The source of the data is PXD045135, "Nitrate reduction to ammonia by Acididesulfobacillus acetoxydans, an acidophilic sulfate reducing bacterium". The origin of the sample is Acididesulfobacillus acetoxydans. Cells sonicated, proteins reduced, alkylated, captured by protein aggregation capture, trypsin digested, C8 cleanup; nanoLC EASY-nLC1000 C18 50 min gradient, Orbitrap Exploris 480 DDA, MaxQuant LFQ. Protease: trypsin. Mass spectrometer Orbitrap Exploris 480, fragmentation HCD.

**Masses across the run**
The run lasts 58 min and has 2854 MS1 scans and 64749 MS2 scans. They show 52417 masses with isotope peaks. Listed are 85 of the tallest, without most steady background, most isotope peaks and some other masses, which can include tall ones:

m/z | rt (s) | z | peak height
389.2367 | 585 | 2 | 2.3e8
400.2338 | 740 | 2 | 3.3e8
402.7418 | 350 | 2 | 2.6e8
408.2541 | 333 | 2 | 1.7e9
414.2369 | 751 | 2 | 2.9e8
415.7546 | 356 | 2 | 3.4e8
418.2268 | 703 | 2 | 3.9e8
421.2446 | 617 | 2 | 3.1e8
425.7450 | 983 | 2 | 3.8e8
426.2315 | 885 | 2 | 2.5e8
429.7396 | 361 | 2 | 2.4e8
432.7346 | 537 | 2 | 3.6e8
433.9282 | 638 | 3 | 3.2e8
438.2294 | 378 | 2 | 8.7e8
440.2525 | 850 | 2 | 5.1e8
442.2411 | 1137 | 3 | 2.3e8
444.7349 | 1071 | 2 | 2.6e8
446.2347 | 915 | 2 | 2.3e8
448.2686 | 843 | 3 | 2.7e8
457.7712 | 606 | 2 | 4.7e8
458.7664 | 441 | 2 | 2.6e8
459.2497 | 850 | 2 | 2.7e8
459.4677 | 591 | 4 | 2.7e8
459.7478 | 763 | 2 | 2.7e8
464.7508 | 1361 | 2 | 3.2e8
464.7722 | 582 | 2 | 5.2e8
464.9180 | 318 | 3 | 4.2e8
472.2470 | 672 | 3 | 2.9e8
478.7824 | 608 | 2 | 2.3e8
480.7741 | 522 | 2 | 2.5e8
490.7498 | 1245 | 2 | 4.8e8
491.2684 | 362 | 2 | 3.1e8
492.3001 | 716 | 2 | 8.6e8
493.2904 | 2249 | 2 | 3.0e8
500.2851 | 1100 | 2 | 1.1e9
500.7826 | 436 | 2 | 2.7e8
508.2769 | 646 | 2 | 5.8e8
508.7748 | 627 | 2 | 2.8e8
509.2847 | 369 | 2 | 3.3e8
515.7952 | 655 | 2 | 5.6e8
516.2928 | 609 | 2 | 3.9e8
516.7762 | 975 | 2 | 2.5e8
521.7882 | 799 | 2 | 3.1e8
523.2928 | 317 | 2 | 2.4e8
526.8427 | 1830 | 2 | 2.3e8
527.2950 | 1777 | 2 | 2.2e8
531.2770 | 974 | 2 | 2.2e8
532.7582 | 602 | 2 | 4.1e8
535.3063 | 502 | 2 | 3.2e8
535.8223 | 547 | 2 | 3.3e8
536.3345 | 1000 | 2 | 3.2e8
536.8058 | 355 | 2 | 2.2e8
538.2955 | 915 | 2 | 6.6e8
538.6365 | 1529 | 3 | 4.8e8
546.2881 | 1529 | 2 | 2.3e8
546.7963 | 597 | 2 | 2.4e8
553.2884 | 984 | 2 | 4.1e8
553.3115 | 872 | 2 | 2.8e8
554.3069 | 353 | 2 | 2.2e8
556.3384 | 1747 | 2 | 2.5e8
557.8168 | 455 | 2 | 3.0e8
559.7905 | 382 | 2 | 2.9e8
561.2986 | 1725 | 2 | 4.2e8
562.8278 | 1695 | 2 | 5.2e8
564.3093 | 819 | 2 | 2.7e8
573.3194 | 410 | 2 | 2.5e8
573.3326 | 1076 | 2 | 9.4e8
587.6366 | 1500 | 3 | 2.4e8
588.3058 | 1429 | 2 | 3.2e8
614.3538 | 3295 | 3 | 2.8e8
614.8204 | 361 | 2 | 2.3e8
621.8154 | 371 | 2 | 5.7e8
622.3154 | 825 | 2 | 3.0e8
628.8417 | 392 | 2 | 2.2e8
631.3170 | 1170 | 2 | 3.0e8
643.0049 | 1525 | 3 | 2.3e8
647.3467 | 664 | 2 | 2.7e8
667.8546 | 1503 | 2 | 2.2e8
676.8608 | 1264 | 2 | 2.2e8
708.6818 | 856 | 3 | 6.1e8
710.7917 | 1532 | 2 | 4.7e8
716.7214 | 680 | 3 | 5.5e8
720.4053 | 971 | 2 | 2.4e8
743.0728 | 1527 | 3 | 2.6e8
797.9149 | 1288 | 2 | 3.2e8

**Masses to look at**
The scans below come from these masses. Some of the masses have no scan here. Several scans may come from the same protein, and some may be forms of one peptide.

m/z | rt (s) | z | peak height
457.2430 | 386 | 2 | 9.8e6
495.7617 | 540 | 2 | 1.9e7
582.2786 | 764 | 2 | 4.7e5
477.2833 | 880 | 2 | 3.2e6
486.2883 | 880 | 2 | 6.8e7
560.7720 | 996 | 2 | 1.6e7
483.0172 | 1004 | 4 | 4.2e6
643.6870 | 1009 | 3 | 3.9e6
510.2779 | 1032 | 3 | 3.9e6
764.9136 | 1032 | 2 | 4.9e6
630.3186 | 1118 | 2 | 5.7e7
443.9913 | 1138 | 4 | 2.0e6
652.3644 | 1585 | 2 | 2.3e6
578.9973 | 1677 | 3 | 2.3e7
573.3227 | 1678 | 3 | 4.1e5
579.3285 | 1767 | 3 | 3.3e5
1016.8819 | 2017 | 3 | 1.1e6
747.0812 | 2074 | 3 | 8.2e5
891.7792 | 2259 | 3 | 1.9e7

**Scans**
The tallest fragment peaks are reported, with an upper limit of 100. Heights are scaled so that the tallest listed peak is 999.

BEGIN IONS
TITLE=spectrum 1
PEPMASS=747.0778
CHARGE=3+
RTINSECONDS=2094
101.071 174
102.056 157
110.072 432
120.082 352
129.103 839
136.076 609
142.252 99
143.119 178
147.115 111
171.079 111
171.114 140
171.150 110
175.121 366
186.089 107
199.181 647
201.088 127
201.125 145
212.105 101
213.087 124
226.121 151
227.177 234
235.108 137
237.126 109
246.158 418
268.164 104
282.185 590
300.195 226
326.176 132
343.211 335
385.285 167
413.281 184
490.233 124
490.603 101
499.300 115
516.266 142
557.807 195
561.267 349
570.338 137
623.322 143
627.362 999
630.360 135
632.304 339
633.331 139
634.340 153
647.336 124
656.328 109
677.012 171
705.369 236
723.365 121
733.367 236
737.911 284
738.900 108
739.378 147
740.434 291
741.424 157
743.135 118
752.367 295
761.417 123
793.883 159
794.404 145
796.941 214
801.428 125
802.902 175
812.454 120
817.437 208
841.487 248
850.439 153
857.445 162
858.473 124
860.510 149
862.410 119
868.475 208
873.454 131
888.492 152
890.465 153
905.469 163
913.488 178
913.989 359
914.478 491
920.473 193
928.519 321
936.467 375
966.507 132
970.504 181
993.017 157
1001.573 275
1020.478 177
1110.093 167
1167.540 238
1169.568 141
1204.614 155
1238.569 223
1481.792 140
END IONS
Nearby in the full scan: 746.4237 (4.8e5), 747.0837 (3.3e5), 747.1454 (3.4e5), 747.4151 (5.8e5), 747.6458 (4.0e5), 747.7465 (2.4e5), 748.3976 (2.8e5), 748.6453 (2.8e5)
Assignments:
175.121,y(1)
246.158,y(2)
343.211,y(3)
570.338,y(5)
627.362,y(6)
740.434,y(7)
841.487,y(8)
928.519,y(9)
1204.614,y(11)
913.989,y(18)²⁺
970.504,y(19)²⁺
300.195,b(3)
413.281,b(4)
905.469,y(18)-NH3²⁺
282.185,b(3)-H2O
1481.792,b(15)-H2O
385.285,a(4)
212.105,int PGG
101.071,immonium Q
102.056,immonium E
120.082,immonium F
ID: VSILPGGSPQVEFSTIGNIPAR
ID confidence: 0.99
Competing matches: none
From: Ferredoxin (DEACI_1551, A0A8S0W3F2)
Probably mixed in: IITTEAIMKIPSAQHLAFSAETAAEDAR/4 at m/z 747.14, with b(2) 227.177, y(5) 561.267, y(6) 632.304, b(9) 1001.573, y(11) 1167.540, y(12) 1238.569

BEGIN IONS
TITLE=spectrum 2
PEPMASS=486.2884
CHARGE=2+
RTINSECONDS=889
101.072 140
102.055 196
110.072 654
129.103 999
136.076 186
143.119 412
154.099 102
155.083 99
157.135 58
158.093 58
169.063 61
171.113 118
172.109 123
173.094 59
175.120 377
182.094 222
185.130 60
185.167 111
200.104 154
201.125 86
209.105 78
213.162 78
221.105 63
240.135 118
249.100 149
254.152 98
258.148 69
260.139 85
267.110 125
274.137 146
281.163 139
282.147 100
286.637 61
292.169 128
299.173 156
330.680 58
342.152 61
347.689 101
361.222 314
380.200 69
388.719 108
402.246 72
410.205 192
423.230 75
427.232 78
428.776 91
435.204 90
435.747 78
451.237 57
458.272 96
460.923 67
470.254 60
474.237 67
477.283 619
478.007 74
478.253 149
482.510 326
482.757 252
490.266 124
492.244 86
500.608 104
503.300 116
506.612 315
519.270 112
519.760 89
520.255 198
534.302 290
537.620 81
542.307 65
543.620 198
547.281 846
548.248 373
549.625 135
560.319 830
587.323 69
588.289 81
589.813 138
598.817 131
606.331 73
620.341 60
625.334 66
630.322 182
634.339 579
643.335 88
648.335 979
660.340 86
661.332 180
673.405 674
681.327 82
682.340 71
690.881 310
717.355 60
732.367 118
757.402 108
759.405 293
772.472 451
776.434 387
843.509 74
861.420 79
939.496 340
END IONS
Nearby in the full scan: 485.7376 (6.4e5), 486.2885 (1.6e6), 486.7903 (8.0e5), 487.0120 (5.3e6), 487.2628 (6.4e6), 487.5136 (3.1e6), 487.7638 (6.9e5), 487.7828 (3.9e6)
Assignments:
175.120,y(1)
402.246,y(3)
503.300,y(4)
560.319,y(5)
673.405,y(6)
772.472,y(7)
843.509,y(8)
200.104,b(2)
299.173,b(3)
158.093,y(1)-NH3
542.307,y(5)-H2O
182.094,b(2)-H2O
281.163,b(3)-H2O
282.147,b(3)-NH3
101.072,a(1)
172.109,a(2)
477.283,p-H2O²⁺
ID: QAVLGTLNR
ID confidence: 0.99
Competing matches: none
From: Ferredoxin (DEACI_1551, A0A8S0W3F2)
Probably mixed in: QGLEHLAEKYKTGESVR/4 at m/z 487.01, with y(3) 361.222, y(4) 490.266, y(6) 648.335, y(7) 776.434, y(8) 939.496

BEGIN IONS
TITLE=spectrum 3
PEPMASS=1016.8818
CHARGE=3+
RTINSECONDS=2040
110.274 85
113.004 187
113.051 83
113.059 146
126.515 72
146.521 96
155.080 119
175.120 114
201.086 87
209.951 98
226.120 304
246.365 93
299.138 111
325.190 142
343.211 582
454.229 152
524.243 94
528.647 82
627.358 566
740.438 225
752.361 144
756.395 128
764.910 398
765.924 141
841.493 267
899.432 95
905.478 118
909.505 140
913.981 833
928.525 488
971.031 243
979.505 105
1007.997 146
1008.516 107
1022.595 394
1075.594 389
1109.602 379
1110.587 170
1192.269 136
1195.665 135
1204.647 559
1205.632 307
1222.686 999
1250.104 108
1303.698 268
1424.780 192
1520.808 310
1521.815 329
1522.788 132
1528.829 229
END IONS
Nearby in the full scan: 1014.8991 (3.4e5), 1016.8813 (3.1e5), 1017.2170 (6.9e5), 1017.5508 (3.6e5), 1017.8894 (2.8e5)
Against scan 1, the neutral mass is about 809.41 Da heavier. Shared peaks include scan 1's y(1), y(3), y(6), y(7), y(8), y(9) and y(18)²⁺. Shifted by that mass: scan 1's b(3) to 1109.602 (b(11) here), b(4) to 1222.686 (b(12) here).
Assignments:
175.120,y(1)
343.211,y(3)
627.358,y(6)
740.438,y(7)
841.493,y(8)
928.525,y(9)
1075.594,y(10)
1204.647,y(11)
1303.698,y(12)
1528.829,y(14)
764.910,y(14)²⁺
913.981,y(18)²⁺
1424.780,y(28)²⁺
201.086,b(2)
1109.602,b(11)
1222.686,b(12)
1520.808,b(16)
756.395,y(14)-NH3²⁺
905.478,y(18)-NH3²⁺
155.080,int PG
226.120,int PQ
299.138,int PGGS
325.190,int PQV
454.229,int PQVE
1521.815,b(16) 13C
ID: AEPGAIDRVSILPGGSPQVEFSTIGNIPAR
ID confidence: 0.90
Competing matches: none
From: Ferredoxin (DEACI_1551, A0A8S0W3F2)

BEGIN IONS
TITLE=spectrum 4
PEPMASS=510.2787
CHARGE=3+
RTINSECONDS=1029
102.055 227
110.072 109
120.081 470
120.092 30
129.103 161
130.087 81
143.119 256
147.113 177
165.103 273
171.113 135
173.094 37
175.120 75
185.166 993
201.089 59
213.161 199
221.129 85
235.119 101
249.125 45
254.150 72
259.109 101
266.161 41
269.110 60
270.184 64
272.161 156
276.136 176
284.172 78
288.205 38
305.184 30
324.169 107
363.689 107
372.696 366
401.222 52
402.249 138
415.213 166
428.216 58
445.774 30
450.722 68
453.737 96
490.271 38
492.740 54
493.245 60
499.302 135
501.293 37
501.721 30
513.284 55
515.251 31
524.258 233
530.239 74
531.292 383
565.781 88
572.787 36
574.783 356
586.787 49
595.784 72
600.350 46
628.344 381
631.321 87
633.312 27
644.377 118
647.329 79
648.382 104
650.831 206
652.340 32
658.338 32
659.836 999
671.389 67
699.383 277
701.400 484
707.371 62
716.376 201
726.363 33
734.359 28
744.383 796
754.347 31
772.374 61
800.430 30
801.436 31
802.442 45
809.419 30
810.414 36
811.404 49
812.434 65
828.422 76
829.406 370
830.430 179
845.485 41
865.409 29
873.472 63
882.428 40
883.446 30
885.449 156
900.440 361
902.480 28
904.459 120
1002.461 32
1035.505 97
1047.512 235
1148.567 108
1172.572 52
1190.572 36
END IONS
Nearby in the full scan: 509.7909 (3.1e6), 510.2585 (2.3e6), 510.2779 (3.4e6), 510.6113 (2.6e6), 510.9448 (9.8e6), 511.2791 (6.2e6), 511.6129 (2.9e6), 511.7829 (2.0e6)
Assignments:
175.120,y(1)
288.205,y(2)
402.249,y(3)
531.292,y(4)
644.377,y(5)
701.400,y(6)
499.302,b(5)
628.344,b(6)
699.383,b(7)
828.422,b(8)
885.449,b(9)
513.284,y(4)-H2O
812.434,y(7)-H2O
810.414,b(8)-H2O
811.404,b(8)-NH3
600.350,a(6)
671.389,a(7)
800.430,a(8)
102.055,immonium E
801.436,a(8) 13C
ID: IRSAAEAEGLENLR
ID confidence: 0.99
Competing matches: none
From: Ferredoxin (DEACI_1551, A0A8S0W3F2)
Probably mixed in: VIGLTFAGNKDMHK/3 at m/z 510.94, with y(1) 147.113, b(2) 213.161, b(3) 270.184, y(2) 284.172, y(3) 415.213, y(4) 530.239, y(5) 658.338, y(7) 829.406, y(8) 900.440, y(9) 1047.512

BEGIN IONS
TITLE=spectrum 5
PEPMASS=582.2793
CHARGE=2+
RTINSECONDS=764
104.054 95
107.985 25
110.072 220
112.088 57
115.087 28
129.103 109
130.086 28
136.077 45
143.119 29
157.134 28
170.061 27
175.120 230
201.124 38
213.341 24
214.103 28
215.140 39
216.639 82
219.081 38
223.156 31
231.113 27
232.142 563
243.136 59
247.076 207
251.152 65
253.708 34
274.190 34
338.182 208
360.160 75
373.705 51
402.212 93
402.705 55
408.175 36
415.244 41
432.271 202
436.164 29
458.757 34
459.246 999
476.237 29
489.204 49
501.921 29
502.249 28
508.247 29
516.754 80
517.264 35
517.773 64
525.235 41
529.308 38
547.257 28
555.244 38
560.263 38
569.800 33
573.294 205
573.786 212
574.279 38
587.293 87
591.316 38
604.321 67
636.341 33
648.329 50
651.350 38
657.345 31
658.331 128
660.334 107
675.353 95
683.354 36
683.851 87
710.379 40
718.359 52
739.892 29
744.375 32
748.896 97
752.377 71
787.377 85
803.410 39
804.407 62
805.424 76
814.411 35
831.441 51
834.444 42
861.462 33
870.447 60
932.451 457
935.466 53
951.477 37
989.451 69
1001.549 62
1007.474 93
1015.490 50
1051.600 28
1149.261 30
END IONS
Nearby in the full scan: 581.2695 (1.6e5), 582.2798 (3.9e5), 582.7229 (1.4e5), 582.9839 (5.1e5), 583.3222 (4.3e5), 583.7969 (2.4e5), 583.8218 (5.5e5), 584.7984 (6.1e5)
Assignments:
175.120,y(1)
432.271,y(3)
604.321,y(5)
675.353,y(6)
338.182,y(6)²⁺
804.407,y(7)
402.705,y(7)²⁺
459.246,y(8)²⁺
516.754,y(9)²⁺
247.076,b(2)
360.160,b(3)
489.204,b(4)
989.451,b(9)
415.244,y(3)-NH3
587.293,y(5)-NH3
657.345,y(6)-H2O
658.331,y(6)-NH3
787.377,y(7)-NH3
1015.490,y(9)-NH3
508.247,y(9)-NH3²⁺
219.081,a(2)
104.054,immonium M
112.088,immonium R-NH3
ID: MDIEAGDTRR
ID confidence: 0.99
Competing matches: none
From: Ferredoxin (DEACI_1551, A0A8S0W3F2)

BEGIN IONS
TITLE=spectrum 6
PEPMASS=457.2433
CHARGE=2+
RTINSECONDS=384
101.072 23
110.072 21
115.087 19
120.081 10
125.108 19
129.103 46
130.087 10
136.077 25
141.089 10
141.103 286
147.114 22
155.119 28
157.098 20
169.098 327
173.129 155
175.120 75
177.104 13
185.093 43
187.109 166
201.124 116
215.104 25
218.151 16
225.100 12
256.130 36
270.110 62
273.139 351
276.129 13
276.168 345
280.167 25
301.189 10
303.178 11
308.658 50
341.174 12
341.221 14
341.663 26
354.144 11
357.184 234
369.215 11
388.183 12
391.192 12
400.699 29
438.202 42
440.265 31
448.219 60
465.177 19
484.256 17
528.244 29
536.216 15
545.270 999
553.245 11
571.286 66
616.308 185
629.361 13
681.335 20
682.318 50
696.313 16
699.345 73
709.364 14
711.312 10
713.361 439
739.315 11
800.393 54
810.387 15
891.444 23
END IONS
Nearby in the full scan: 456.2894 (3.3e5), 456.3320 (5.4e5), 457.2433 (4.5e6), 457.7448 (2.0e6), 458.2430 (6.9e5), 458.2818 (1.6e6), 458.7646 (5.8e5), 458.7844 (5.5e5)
Assignments:
175.120,y(1)
276.168,y(2)
391.192,y(3)
448.219,y(4)
545.270,y(5)
273.139,y(5)²⁺
616.308,y(6)
308.658,y(6)²⁺
713.361,y(7)
357.184,y(7)²⁺
800.393,y(8)
400.699,y(8)²⁺
201.124,b(2)
369.215,b(4)
528.244,y(5)-NH3
280.167,b(3)-H2O
173.129,a(2)
341.221,a(4)
141.103,int PA-CO
157.098,int SP-CO
169.098,int PA
185.093,int SP
256.130,int SPA
270.110,int PGD
438.202,int PAPGD
ID: LSPAPGDTR
ID confidence: 0.99
Competing matches: none
From: Ferredoxin (DEACI_1551, A0A8S0W3F2)

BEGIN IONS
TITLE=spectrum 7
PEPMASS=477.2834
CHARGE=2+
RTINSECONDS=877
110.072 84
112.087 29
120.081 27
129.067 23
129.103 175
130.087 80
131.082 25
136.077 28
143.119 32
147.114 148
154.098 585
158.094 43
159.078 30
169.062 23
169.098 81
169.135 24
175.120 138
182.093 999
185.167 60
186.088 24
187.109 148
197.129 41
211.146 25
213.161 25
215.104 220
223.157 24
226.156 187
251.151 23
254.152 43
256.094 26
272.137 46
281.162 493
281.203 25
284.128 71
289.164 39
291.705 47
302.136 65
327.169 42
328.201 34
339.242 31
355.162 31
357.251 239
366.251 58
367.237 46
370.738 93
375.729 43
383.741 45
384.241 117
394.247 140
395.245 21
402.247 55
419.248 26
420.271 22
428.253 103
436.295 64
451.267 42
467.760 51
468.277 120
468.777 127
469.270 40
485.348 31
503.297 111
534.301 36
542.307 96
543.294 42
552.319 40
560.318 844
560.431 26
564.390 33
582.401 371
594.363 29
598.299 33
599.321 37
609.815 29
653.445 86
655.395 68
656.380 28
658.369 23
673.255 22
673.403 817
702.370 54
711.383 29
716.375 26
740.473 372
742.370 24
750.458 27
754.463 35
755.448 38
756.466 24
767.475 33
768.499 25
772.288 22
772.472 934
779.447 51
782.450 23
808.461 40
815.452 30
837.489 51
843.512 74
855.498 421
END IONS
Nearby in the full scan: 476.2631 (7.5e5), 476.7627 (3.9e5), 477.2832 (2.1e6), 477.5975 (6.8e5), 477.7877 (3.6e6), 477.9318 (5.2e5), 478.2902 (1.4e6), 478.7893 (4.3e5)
Assignments: none
ID: unassigned

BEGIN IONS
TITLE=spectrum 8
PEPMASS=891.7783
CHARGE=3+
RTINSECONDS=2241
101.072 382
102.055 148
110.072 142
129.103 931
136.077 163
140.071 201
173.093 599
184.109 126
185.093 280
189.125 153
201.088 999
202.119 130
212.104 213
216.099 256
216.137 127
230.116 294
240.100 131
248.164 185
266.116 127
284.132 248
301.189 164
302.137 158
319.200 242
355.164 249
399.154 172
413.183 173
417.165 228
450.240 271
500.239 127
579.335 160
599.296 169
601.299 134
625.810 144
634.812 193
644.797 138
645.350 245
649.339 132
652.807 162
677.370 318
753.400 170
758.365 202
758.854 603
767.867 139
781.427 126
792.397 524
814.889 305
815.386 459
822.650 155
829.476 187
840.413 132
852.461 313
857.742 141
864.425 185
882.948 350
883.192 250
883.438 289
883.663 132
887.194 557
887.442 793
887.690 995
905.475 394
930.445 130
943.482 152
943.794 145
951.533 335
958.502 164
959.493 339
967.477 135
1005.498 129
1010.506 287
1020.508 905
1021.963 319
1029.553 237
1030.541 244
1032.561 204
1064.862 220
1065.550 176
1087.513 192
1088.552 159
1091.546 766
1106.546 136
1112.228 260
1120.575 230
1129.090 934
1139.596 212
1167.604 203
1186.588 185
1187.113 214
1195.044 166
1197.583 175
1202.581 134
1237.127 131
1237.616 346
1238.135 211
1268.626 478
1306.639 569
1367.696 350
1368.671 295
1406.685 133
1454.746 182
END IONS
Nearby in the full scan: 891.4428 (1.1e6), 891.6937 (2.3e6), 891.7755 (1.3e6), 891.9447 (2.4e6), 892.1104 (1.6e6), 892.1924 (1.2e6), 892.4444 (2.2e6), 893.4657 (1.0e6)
Assignments:
248.164,y(2)
319.200,y(3)
450.240,y(4)
677.370,y(6)
792.397,y(7)
905.475,y(8)
1020.508,y(9)
1091.546,y(10)
1306.639,y(12)
1129.090,y(21)²⁺
1186.588,y(22)²⁺
1237.127,y(23)²⁺
201.088,b(2)
302.137,b(3)
417.165,b(4)
1197.583,b(11)
599.296,b(11)²⁺
1268.626,b(12)
634.812,b(12)²⁺
1367.696,b(13)
129.103,y(1)-H2O
301.189,y(3)-H2O
1202.581,y(11)-NH3
601.299,y(11)-H2O²⁺
1120.575,y(21)-NH3²⁺
399.154,b(4)-H2O
625.810,b(12)-H2O²⁺
173.093,a(2)
101.072,immonium Q
102.055,immonium E
ID: AETDPALDRDIAVSQADIDNLMATK
ID confidence: 0.99
Competing matches: none
From: Ferredoxin (DEACI_1551, A0A8S0W3F2)

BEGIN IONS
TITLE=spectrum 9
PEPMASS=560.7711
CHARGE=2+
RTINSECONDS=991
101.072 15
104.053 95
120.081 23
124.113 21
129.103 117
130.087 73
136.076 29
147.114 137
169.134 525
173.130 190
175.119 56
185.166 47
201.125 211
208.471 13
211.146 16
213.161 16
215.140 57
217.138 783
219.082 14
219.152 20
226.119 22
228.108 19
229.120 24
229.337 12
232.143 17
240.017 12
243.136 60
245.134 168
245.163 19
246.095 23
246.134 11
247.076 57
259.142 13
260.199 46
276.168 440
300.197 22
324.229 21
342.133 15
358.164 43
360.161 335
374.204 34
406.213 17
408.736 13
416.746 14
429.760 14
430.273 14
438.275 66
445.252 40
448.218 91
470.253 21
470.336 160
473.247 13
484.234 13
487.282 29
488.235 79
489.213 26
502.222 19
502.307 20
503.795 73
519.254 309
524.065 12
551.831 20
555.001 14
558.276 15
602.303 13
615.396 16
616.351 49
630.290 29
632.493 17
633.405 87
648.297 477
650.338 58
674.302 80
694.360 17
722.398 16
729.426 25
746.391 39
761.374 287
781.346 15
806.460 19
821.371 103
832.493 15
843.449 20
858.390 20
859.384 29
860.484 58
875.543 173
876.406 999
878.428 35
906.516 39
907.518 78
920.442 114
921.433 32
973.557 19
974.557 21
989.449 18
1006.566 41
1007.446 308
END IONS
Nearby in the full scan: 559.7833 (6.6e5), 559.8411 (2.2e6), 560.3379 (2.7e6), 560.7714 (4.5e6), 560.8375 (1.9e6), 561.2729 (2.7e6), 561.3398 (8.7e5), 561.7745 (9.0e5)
Assignments:
175.119,y(1)
276.168,y(2)
448.218,y(4)
519.254,y(5)
648.297,y(6)
761.374,y(7)
876.406,y(8)
1007.446,y(9)
245.134,b(2)
360.161,b(3)
473.247,b(4)
259.142,y(2)-NH3
502.222,y(5)-NH3
630.290,y(6)-H2O
858.390,y(8)-H2O
859.384,y(8)-NH3
989.449,y(9)-H2O
217.138,a(2)
445.252,a(4)
201.125,int DI-CO
215.140,int IE-CO
219.082,int MD-CO
229.120,int DI
243.136,int IE
247.076,int MD
358.164,int DIE
104.053,immonium M
ID: IMDIEAGDTR
ID confidence: 0.99
Competing matches: none
From: Ferredoxin (DEACI_1551, A0A8S0W3F2)
Probably mixed in: LMNKYPLIK/2 at m/z 560.34, with y(1) 147.114, y(2) 260.199, y(4) 470.336, b(5) 650.338, y(7) 875.543, b(8) 973.557

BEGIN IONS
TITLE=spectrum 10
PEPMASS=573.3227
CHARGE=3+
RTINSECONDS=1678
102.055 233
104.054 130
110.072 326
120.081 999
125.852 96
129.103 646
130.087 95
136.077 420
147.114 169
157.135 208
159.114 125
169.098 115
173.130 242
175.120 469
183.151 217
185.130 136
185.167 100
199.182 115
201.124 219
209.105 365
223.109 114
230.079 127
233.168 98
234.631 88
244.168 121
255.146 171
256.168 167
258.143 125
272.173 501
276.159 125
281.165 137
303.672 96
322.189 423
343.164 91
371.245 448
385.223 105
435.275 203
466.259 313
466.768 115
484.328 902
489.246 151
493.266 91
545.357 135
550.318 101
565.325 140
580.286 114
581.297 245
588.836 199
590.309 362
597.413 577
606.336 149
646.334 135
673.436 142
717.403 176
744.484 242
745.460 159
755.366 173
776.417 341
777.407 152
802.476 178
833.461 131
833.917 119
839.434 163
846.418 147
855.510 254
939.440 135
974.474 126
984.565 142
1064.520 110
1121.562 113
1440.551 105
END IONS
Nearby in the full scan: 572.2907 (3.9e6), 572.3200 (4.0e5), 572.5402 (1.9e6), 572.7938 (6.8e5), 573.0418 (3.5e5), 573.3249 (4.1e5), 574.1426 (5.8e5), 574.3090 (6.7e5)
Assignments:
175.120,y(1)
272.173,y(2)
371.245,y(3)
484.328,y(4)
597.413,y(5)
744.484,y(6)
855.510,y(7)
984.565,y(8)
466.259,y(12)³⁺
209.105,b(2)
322.189,b(3)
435.275,b(4)
606.336,b(6)
303.672,b(6)²⁺
974.474,b(9)
255.146,y(2)-NH3
846.418,b(8)-NH3
102.055,immonium E
110.072,immonium H
120.081,immonium F
ID: AHLLNGQEQ(-17.03)FLLVPR
ID confidence: 0.35
Competing matches: AHLLNGQ(-17.03)EQFLLVPR (0.30)
Localization is not certain.
From: Ferredoxin (DEACI_1551, A0A8S0W3F2), if the peptide is right

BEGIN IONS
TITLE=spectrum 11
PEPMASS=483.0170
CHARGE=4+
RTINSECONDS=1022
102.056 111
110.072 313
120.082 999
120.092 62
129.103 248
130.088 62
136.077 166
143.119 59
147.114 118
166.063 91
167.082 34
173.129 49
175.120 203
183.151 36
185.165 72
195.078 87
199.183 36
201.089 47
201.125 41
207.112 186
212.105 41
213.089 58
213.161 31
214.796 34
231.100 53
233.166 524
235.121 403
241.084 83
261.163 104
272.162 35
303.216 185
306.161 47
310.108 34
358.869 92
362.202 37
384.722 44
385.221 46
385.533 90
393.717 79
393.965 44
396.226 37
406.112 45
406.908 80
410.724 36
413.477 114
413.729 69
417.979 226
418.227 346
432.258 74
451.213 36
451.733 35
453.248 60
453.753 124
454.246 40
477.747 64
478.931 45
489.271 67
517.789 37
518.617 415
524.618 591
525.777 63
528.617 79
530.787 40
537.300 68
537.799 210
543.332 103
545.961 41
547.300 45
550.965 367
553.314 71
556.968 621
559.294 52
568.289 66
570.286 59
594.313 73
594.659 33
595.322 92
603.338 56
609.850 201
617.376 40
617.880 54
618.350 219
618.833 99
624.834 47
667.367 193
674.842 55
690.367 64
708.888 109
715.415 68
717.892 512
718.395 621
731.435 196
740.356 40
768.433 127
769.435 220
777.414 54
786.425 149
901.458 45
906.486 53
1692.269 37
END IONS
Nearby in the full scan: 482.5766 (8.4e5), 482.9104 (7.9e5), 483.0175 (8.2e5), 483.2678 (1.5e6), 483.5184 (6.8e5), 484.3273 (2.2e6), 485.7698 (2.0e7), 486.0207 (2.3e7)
Assignments:
175.120,y(1)
303.216,y(2)
432.258,y(3)
618.350,y(5)
715.415,y(6)
517.789,y(8)²⁺
553.314,y(9)²⁺
609.850,y(10)²⁺
406.908,y(10)³⁺
667.367,y(11)²⁺
717.892,y(12)²⁺
478.931,y(12)³⁺
786.425,y(13)²⁺
524.618,y(13)³⁺
393.717,y(13)⁴⁺
556.968,y(14)³⁺
417.979,y(14)⁴⁺
594.659,y(15)³⁺
261.163,b(2)
708.888,y(12)-H2O²⁺
777.414,y(13)-H2O²⁺
233.166,a(2)
235.121,int PH
102.056,immonium E
110.072,immonium H
120.082,immonium F
136.077,immonium Y
393.965,y(13)⁴⁺ 13C
418.227,y(14)⁴⁺ 13C
718.395,y(12)²⁺ 13C
ID: FLPHTDLARYPSVEKR
ID confidence: 0.99
Competing matches: none
From: Ferredoxin (DEACI_1551, A0A8S0W3F2)

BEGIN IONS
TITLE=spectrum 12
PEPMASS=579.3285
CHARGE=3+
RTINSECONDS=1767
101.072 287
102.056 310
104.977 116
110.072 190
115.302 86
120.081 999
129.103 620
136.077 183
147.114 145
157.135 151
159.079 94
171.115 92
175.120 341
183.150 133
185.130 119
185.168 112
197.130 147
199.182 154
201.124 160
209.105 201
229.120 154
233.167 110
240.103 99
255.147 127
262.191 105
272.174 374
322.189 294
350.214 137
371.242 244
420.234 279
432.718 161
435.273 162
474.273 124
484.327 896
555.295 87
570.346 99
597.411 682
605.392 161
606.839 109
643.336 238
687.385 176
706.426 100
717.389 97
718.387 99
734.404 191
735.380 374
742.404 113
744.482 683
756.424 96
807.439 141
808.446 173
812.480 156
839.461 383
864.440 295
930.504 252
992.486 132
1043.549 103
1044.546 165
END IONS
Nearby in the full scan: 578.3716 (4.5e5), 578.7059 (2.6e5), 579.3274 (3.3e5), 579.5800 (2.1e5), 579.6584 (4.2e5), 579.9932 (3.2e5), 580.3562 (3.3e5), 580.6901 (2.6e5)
Assignments:
175.120,y(1)
272.174,y(2)
371.242,y(3)
484.327,y(4)
597.411,y(5)
744.482,y(6)
209.105,b(2)
322.189,b(3)
435.273,b(4)
735.380,b(7)
432.718,b(8)²⁺
992.486,b(9)
255.147,y(2)-NH3
197.130,int VP
201.124,int LN(+0.98)-CO
229.120,int LN(+0.98)
101.072,immonium Q
102.056,immonium E
110.072,immonium H
120.081,immonium F
ID: AHLLN(+0.98)GQEQFLLVPR
ID confidence: 0.80
Competing matches: AHLLNGQ(+0.98)EQFLLVPR (0.10)
Localization is not certain.
From: Ferredoxin (DEACI_1551, A0A8S0W3F2)

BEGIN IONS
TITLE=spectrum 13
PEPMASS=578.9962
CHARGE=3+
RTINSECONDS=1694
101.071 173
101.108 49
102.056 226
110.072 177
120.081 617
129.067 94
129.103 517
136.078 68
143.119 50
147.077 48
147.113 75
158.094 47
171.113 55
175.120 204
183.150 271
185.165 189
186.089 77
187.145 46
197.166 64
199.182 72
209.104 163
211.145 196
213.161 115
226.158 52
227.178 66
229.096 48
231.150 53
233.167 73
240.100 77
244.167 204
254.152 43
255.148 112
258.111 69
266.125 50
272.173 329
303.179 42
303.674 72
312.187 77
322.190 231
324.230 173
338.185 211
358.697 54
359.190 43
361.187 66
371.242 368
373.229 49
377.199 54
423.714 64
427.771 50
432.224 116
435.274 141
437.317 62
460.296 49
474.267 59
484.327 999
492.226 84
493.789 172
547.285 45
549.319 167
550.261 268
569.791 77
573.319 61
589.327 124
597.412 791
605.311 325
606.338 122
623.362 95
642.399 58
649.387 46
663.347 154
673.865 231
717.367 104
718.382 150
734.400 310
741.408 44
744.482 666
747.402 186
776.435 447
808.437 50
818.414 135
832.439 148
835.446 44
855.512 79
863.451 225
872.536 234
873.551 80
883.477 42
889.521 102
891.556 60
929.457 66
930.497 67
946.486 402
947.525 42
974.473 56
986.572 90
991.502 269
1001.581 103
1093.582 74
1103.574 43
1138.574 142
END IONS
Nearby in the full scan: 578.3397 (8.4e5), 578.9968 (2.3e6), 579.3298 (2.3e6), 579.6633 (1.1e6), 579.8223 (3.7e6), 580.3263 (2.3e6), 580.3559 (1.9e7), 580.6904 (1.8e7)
Assignments:
175.120,y(1)
272.173,y(2)
371.242,y(3)
484.327,y(4)
597.412,y(5)
744.482,y(6)
872.536,y(7)
1001.581,y(8)
209.104,b(2)
322.190,b(3)
435.274,b(4)
549.319,b(5)
606.338,b(6)
303.674,b(6)²⁺
734.400,b(7)
863.451,b(8)
432.224,b(8)²⁺
991.502,b(9)
1138.574,b(10)
569.791,b(10)²⁺
158.094,y(1)-NH3
255.148,y(2)-NH3
855.512,y(7)-NH3
717.367,b(7)-NH3
358.697,b(7)-H2O²⁺
359.190,b(7)-NH3²⁺
423.714,b(8)-NH3²⁺
974.473,b(9)-NH3
673.865,b(12)-H2O²⁺
835.446,a(8)
573.319,p-NH3³⁺
186.089,int GQ
199.182,int LL-CO
227.178,int LL
240.100,int QE-H2O
258.111,int QE
101.071,immonium Q
102.056,immonium E
110.072,immonium H
120.081,immonium F
ID: AHLLNGQEQFLLVPR
ID confidence: 0.99
Competing matches: none
From: Ferredoxin (DEACI_1551, A0A8S0W3F2)
Probably mixed in: LVNNILDMAR/2 at m/z 579.82, with b(2) 213.161, y(3) 377.199, y(4) 492.226, y(5) 605.311, y(7) 832.439, y(8) 946.486

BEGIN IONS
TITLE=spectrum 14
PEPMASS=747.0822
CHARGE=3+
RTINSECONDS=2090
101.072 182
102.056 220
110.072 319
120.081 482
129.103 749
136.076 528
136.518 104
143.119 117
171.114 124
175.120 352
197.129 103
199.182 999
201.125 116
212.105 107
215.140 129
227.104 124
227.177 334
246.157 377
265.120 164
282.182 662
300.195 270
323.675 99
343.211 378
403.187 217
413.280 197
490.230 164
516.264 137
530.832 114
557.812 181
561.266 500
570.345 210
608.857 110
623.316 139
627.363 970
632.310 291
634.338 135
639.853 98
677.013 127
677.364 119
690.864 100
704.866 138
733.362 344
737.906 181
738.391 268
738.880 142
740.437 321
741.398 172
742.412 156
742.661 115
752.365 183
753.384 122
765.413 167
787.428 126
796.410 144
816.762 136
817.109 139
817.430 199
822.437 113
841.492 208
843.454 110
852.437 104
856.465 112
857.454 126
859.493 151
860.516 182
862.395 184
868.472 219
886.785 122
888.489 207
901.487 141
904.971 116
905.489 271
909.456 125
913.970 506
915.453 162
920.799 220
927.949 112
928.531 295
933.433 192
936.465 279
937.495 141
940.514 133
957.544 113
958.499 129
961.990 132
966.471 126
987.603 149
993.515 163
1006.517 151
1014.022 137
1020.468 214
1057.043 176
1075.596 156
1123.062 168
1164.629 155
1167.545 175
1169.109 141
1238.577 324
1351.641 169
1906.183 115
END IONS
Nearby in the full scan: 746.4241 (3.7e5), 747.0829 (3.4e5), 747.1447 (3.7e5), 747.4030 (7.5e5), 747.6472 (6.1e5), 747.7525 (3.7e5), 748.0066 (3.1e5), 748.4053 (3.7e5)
Same precursor as scan 1 and at about the same time. The peaks in common include that scan's y(2), y(3), y(5), y(6), y(7), y(8), y(9) and y(18)²⁺.
Assignments:
175.120,y(1)
246.157,y(2)
343.211,y(3)
570.345,y(5)
627.363,y(6)
740.437,y(7)
841.492,y(8)
928.531,y(9)
1075.596,y(10)
913.970,y(18)²⁺
300.195,b(3)
413.280,b(4)
1164.629,b(12)
856.465,y(17)-H2O²⁺
904.971,y(18)-H2O²⁺
961.990,y(19)-NH3²⁺
282.182,b(3)-H2O
741.398,p-NH3³⁺
212.105,int PGG
101.072,immonium Q
102.056,immonium E
120.081,immonium F
ID: VSILPGGSPQVEFSTIGNIPAR
ID confidence: 0.99
Competing matches: none
From: Ferredoxin (DEACI_1551, A0A8S0W3F2)
Probably mixed in: IITTEAIMKIPSAQHLAFSAETAAEDAR/4 at m/z 747.14, with b(2) 227.177, y(4) 490.230, y(5) 561.266, y(8) 862.395, y(9) 933.433, y(10) 1020.468, y(12) 1238.577

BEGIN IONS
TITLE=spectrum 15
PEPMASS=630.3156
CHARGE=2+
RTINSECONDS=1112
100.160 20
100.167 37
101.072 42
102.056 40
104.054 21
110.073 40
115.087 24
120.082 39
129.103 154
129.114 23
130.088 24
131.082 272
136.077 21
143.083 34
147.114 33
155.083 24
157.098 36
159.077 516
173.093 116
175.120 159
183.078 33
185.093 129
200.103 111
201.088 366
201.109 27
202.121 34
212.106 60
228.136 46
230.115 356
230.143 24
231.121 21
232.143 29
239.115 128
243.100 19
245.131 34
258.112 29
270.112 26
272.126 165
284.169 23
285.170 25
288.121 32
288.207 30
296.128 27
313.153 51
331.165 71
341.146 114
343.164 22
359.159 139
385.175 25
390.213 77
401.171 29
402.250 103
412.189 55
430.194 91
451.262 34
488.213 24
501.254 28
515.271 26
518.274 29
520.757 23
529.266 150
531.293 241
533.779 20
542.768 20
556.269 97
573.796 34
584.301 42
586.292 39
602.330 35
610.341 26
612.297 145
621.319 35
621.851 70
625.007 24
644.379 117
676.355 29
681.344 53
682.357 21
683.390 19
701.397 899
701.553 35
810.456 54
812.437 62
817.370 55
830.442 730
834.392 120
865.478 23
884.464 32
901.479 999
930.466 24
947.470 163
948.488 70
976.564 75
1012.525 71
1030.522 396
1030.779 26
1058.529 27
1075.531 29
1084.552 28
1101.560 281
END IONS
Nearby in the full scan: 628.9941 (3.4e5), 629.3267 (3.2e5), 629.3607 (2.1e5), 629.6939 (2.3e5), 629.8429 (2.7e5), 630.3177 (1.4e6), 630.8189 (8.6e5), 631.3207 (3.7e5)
Relative to scan 4, the neutral mass is about 269.20 Da lighter. Shared peaks include scan 4's y(1), y(2), y(3), y(4), y(5) and y(6). Shifted by that mass: that scan's b(7) to 430.194 (b(5) here).
Assignments:
175.120,y(1)
288.207,y(2)
402.250,y(3)
531.293,y(4)
644.379,y(5)
701.397,y(6)
830.442,y(7)
901.479,y(8)
1030.522,y(9)
1101.560,y(10)
159.077,b(2)
230.115,b(3)
359.159,b(4)
430.194,b(5)
683.390,y(6)-H2O
812.437,y(7)-H2O
542.768,y(10)-NH3²⁺
212.106,b(3)-H2O
341.146,b(4)-H2O
412.189,b(5)-H2O
131.082,a(2)
202.121,a(3)
331.165,a(4)
621.319,p-H2O²⁺
115.087,int AA-CO
143.083,int AA
173.093,int AE-CO
183.078,int AE-H2O
201.088,int AE
228.136,int NL
258.112,int AEG
272.126,int AAE
343.164,int AAEA
401.171,int AEAE
102.056,immonium E
129.114,immonium R
231.121,b(3) 13C
ID: SAAEAEGLENLR
ID confidence: 0.99
Competing matches: none
From: Ferredoxin (DEACI_1551, A0A8S0W3F2)

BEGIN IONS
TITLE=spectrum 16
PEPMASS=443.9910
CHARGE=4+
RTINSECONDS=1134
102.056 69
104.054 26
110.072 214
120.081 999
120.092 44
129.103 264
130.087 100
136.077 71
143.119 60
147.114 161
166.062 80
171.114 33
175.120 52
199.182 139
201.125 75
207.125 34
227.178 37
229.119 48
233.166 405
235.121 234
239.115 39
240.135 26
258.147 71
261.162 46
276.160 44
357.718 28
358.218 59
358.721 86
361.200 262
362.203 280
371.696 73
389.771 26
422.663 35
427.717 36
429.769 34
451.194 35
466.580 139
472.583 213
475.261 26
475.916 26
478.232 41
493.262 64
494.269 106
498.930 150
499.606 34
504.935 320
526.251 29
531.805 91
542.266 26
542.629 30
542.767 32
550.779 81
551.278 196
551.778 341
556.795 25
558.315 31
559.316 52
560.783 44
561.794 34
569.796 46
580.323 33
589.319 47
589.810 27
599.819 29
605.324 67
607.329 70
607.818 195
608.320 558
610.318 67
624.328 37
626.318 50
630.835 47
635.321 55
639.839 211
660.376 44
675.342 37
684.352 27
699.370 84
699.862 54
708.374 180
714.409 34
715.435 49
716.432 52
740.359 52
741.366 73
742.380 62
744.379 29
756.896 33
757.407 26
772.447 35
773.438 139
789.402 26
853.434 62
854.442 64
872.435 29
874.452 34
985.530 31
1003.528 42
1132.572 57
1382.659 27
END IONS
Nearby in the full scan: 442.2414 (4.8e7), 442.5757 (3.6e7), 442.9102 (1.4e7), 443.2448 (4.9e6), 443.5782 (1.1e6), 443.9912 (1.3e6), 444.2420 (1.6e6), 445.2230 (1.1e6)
Compared with scan 11, the neutral mass is about 156.10 Da lighter. Shared peaks include scan 11's b(2). Shifted by that mass, divided by the ion's charge: that scan's y(2) to 147.114 (y(1) here), y(3) to 276.160 (y(2) here), y(6) to 559.316 (y(5) here), y(9)²⁺ to 475.261 (y(8)²⁺ here), y(10)²⁺ to 531.805 (y(9)²⁺ here).
Assignments:
147.114,y(1)
276.160,y(2)
559.316,y(5)
475.261,y(8)²⁺
531.805,y(9)²⁺
589.319,y(10)²⁺
639.839,y(11)²⁺
708.374,y(12)²⁺
472.583,y(12)³⁺
756.896,y(13)²⁺
504.935,y(13)³⁺
542.629,y(14)³⁺
261.162,b(2)
358.218,b(3)
607.818,b(10)²⁺
699.862,b(12)²⁺
129.103,y(1)-H2O
130.087,y(1)-NH3
258.147,y(2)-H2O
630.835,y(11)-H2O²⁺
699.370,y(12)-H2O²⁺
233.166,a(2)
201.125,int DL-CO
207.125,int PH-CO
229.119,int DL
235.121,int PH
239.115,int HT
451.194,int PHTD
635.321,int PHTDLA
102.056,immonium E
110.072,immonium H
120.081,immonium F
136.077,immonium Y
ID: FLPHTDLARYPSVEK
ID confidence: 0.99
Competing matches: none
From: Ferredoxin (DEACI_1551, A0A8S0W3F2)

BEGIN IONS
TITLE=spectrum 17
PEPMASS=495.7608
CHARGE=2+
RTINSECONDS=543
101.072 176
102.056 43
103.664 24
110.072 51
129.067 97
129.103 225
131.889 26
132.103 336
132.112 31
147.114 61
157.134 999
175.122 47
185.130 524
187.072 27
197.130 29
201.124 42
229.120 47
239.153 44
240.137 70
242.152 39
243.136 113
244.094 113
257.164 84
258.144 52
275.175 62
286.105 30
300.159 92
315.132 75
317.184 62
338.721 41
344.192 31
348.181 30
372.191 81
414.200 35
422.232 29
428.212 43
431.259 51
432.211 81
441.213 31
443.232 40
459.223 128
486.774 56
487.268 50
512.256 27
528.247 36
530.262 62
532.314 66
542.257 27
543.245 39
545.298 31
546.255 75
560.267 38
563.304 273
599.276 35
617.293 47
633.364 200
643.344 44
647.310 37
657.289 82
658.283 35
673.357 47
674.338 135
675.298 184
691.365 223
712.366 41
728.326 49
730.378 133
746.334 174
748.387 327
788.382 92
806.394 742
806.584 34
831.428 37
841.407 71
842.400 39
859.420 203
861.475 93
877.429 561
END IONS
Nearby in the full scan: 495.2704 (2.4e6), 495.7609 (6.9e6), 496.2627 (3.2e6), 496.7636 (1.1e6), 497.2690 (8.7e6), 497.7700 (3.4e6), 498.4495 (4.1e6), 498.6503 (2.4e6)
Assignments:
132.103,y(1)
348.181,y(3)
563.304,y(5)
691.365,y(6)
806.394,y(7)
877.429,y(8)
185.130,b(2)
300.159,b(3)
428.212,b(4)
643.344,b(6)
730.378,b(7)
859.420,b(8)
243.136,y(2)-H2O
545.298,y(5)-H2O
673.357,y(6)-H2O
674.338,y(6)-NH3
788.382,y(7)-H2O
712.366,b(7)-H2O
841.407,b(8)-H2O
842.400,b(8)-NH3
157.134,a(2)
831.428,a(8)
187.072,int AD
244.094,int DQ
257.164,int QK
315.132,int ADQ
344.192,int QKS
372.191,int DQK
432.211,int KSSE
459.223,int DQKS
101.072,immonium Q
102.056,immonium E
ID: LADQKSSEL
ID confidence: 0.99
Competing matches: none
From: Ferredoxin (DEACI_1551, A0A8S0W3F2)

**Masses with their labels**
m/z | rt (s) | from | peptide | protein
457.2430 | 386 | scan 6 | LSPAPGDTR | Ferredoxin (A0A8S0W3F2)
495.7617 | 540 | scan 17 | LADQKSSEL | Ferredoxin (A0A8S0W3F2)
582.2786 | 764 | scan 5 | MDIEAGDTRR | Ferredoxin (A0A8S0W3F2)
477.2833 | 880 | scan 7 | unknown | -
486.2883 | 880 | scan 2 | QAVLGTLNR | Ferredoxin (A0A8S0W3F2)
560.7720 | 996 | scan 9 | IMDIEAGDTR | Ferredoxin (A0A8S0W3F2)
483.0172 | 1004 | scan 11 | FLPHTDLARYPSVEKR | Ferredoxin (A0A8S0W3F2)
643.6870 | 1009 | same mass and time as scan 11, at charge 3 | FLPHTDLARYPSVEKR | Ferredoxin (A0A8S0W3F2)
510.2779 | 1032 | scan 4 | IRSAAEAEGLENLR | Ferredoxin (A0A8S0W3F2)
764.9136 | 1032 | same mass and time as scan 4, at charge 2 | IRSAAEAEGLENLR | Ferredoxin (A0A8S0W3F2)
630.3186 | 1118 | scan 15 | SAAEAEGLENLR | Ferredoxin (A0A8S0W3F2)
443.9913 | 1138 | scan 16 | FLPHTDLARYPSVEK | Ferredoxin (A0A8S0W3F2)
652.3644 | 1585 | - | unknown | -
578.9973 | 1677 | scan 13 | AHLLNGQEQFLLVPR | Ferredoxin (A0A8S0W3F2)
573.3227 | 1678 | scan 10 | AHLLNGQEQ(-17.03)FLLVPR (only a guess) | Ferredoxin (A0A8S0W3F2), if the peptide is right
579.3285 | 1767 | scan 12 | AHLLN(+0.98)GQEQFLLVPR (site uncertain) | Ferredoxin (A0A8S0W3F2)
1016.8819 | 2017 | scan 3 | AEPGAIDRVSILPGGSPQVEFSTIGNIPAR | Ferredoxin (A0A8S0W3F2)
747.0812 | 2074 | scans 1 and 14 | VSILPGGSPQVEFSTIGNIPAR | Ferredoxin (A0A8S0W3F2)
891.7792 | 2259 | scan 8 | AETDPALDRDIAVSQADIDNLMATK | Ferredoxin (A0A8S0W3F2)

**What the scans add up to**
- Scans 1, 2, 3, 4, 5, 6, 8, 9, 11, 12, 13, 14, 15, 16 and 17: 13 peptides of Ferredoxin (DEACI_1551, A0A8S0W3F2). These scans cover residues 95-105, 152-174, 179-187, 313-342, 366-405 and 509-533 of its 533 residues. Scan 10 may belong here too.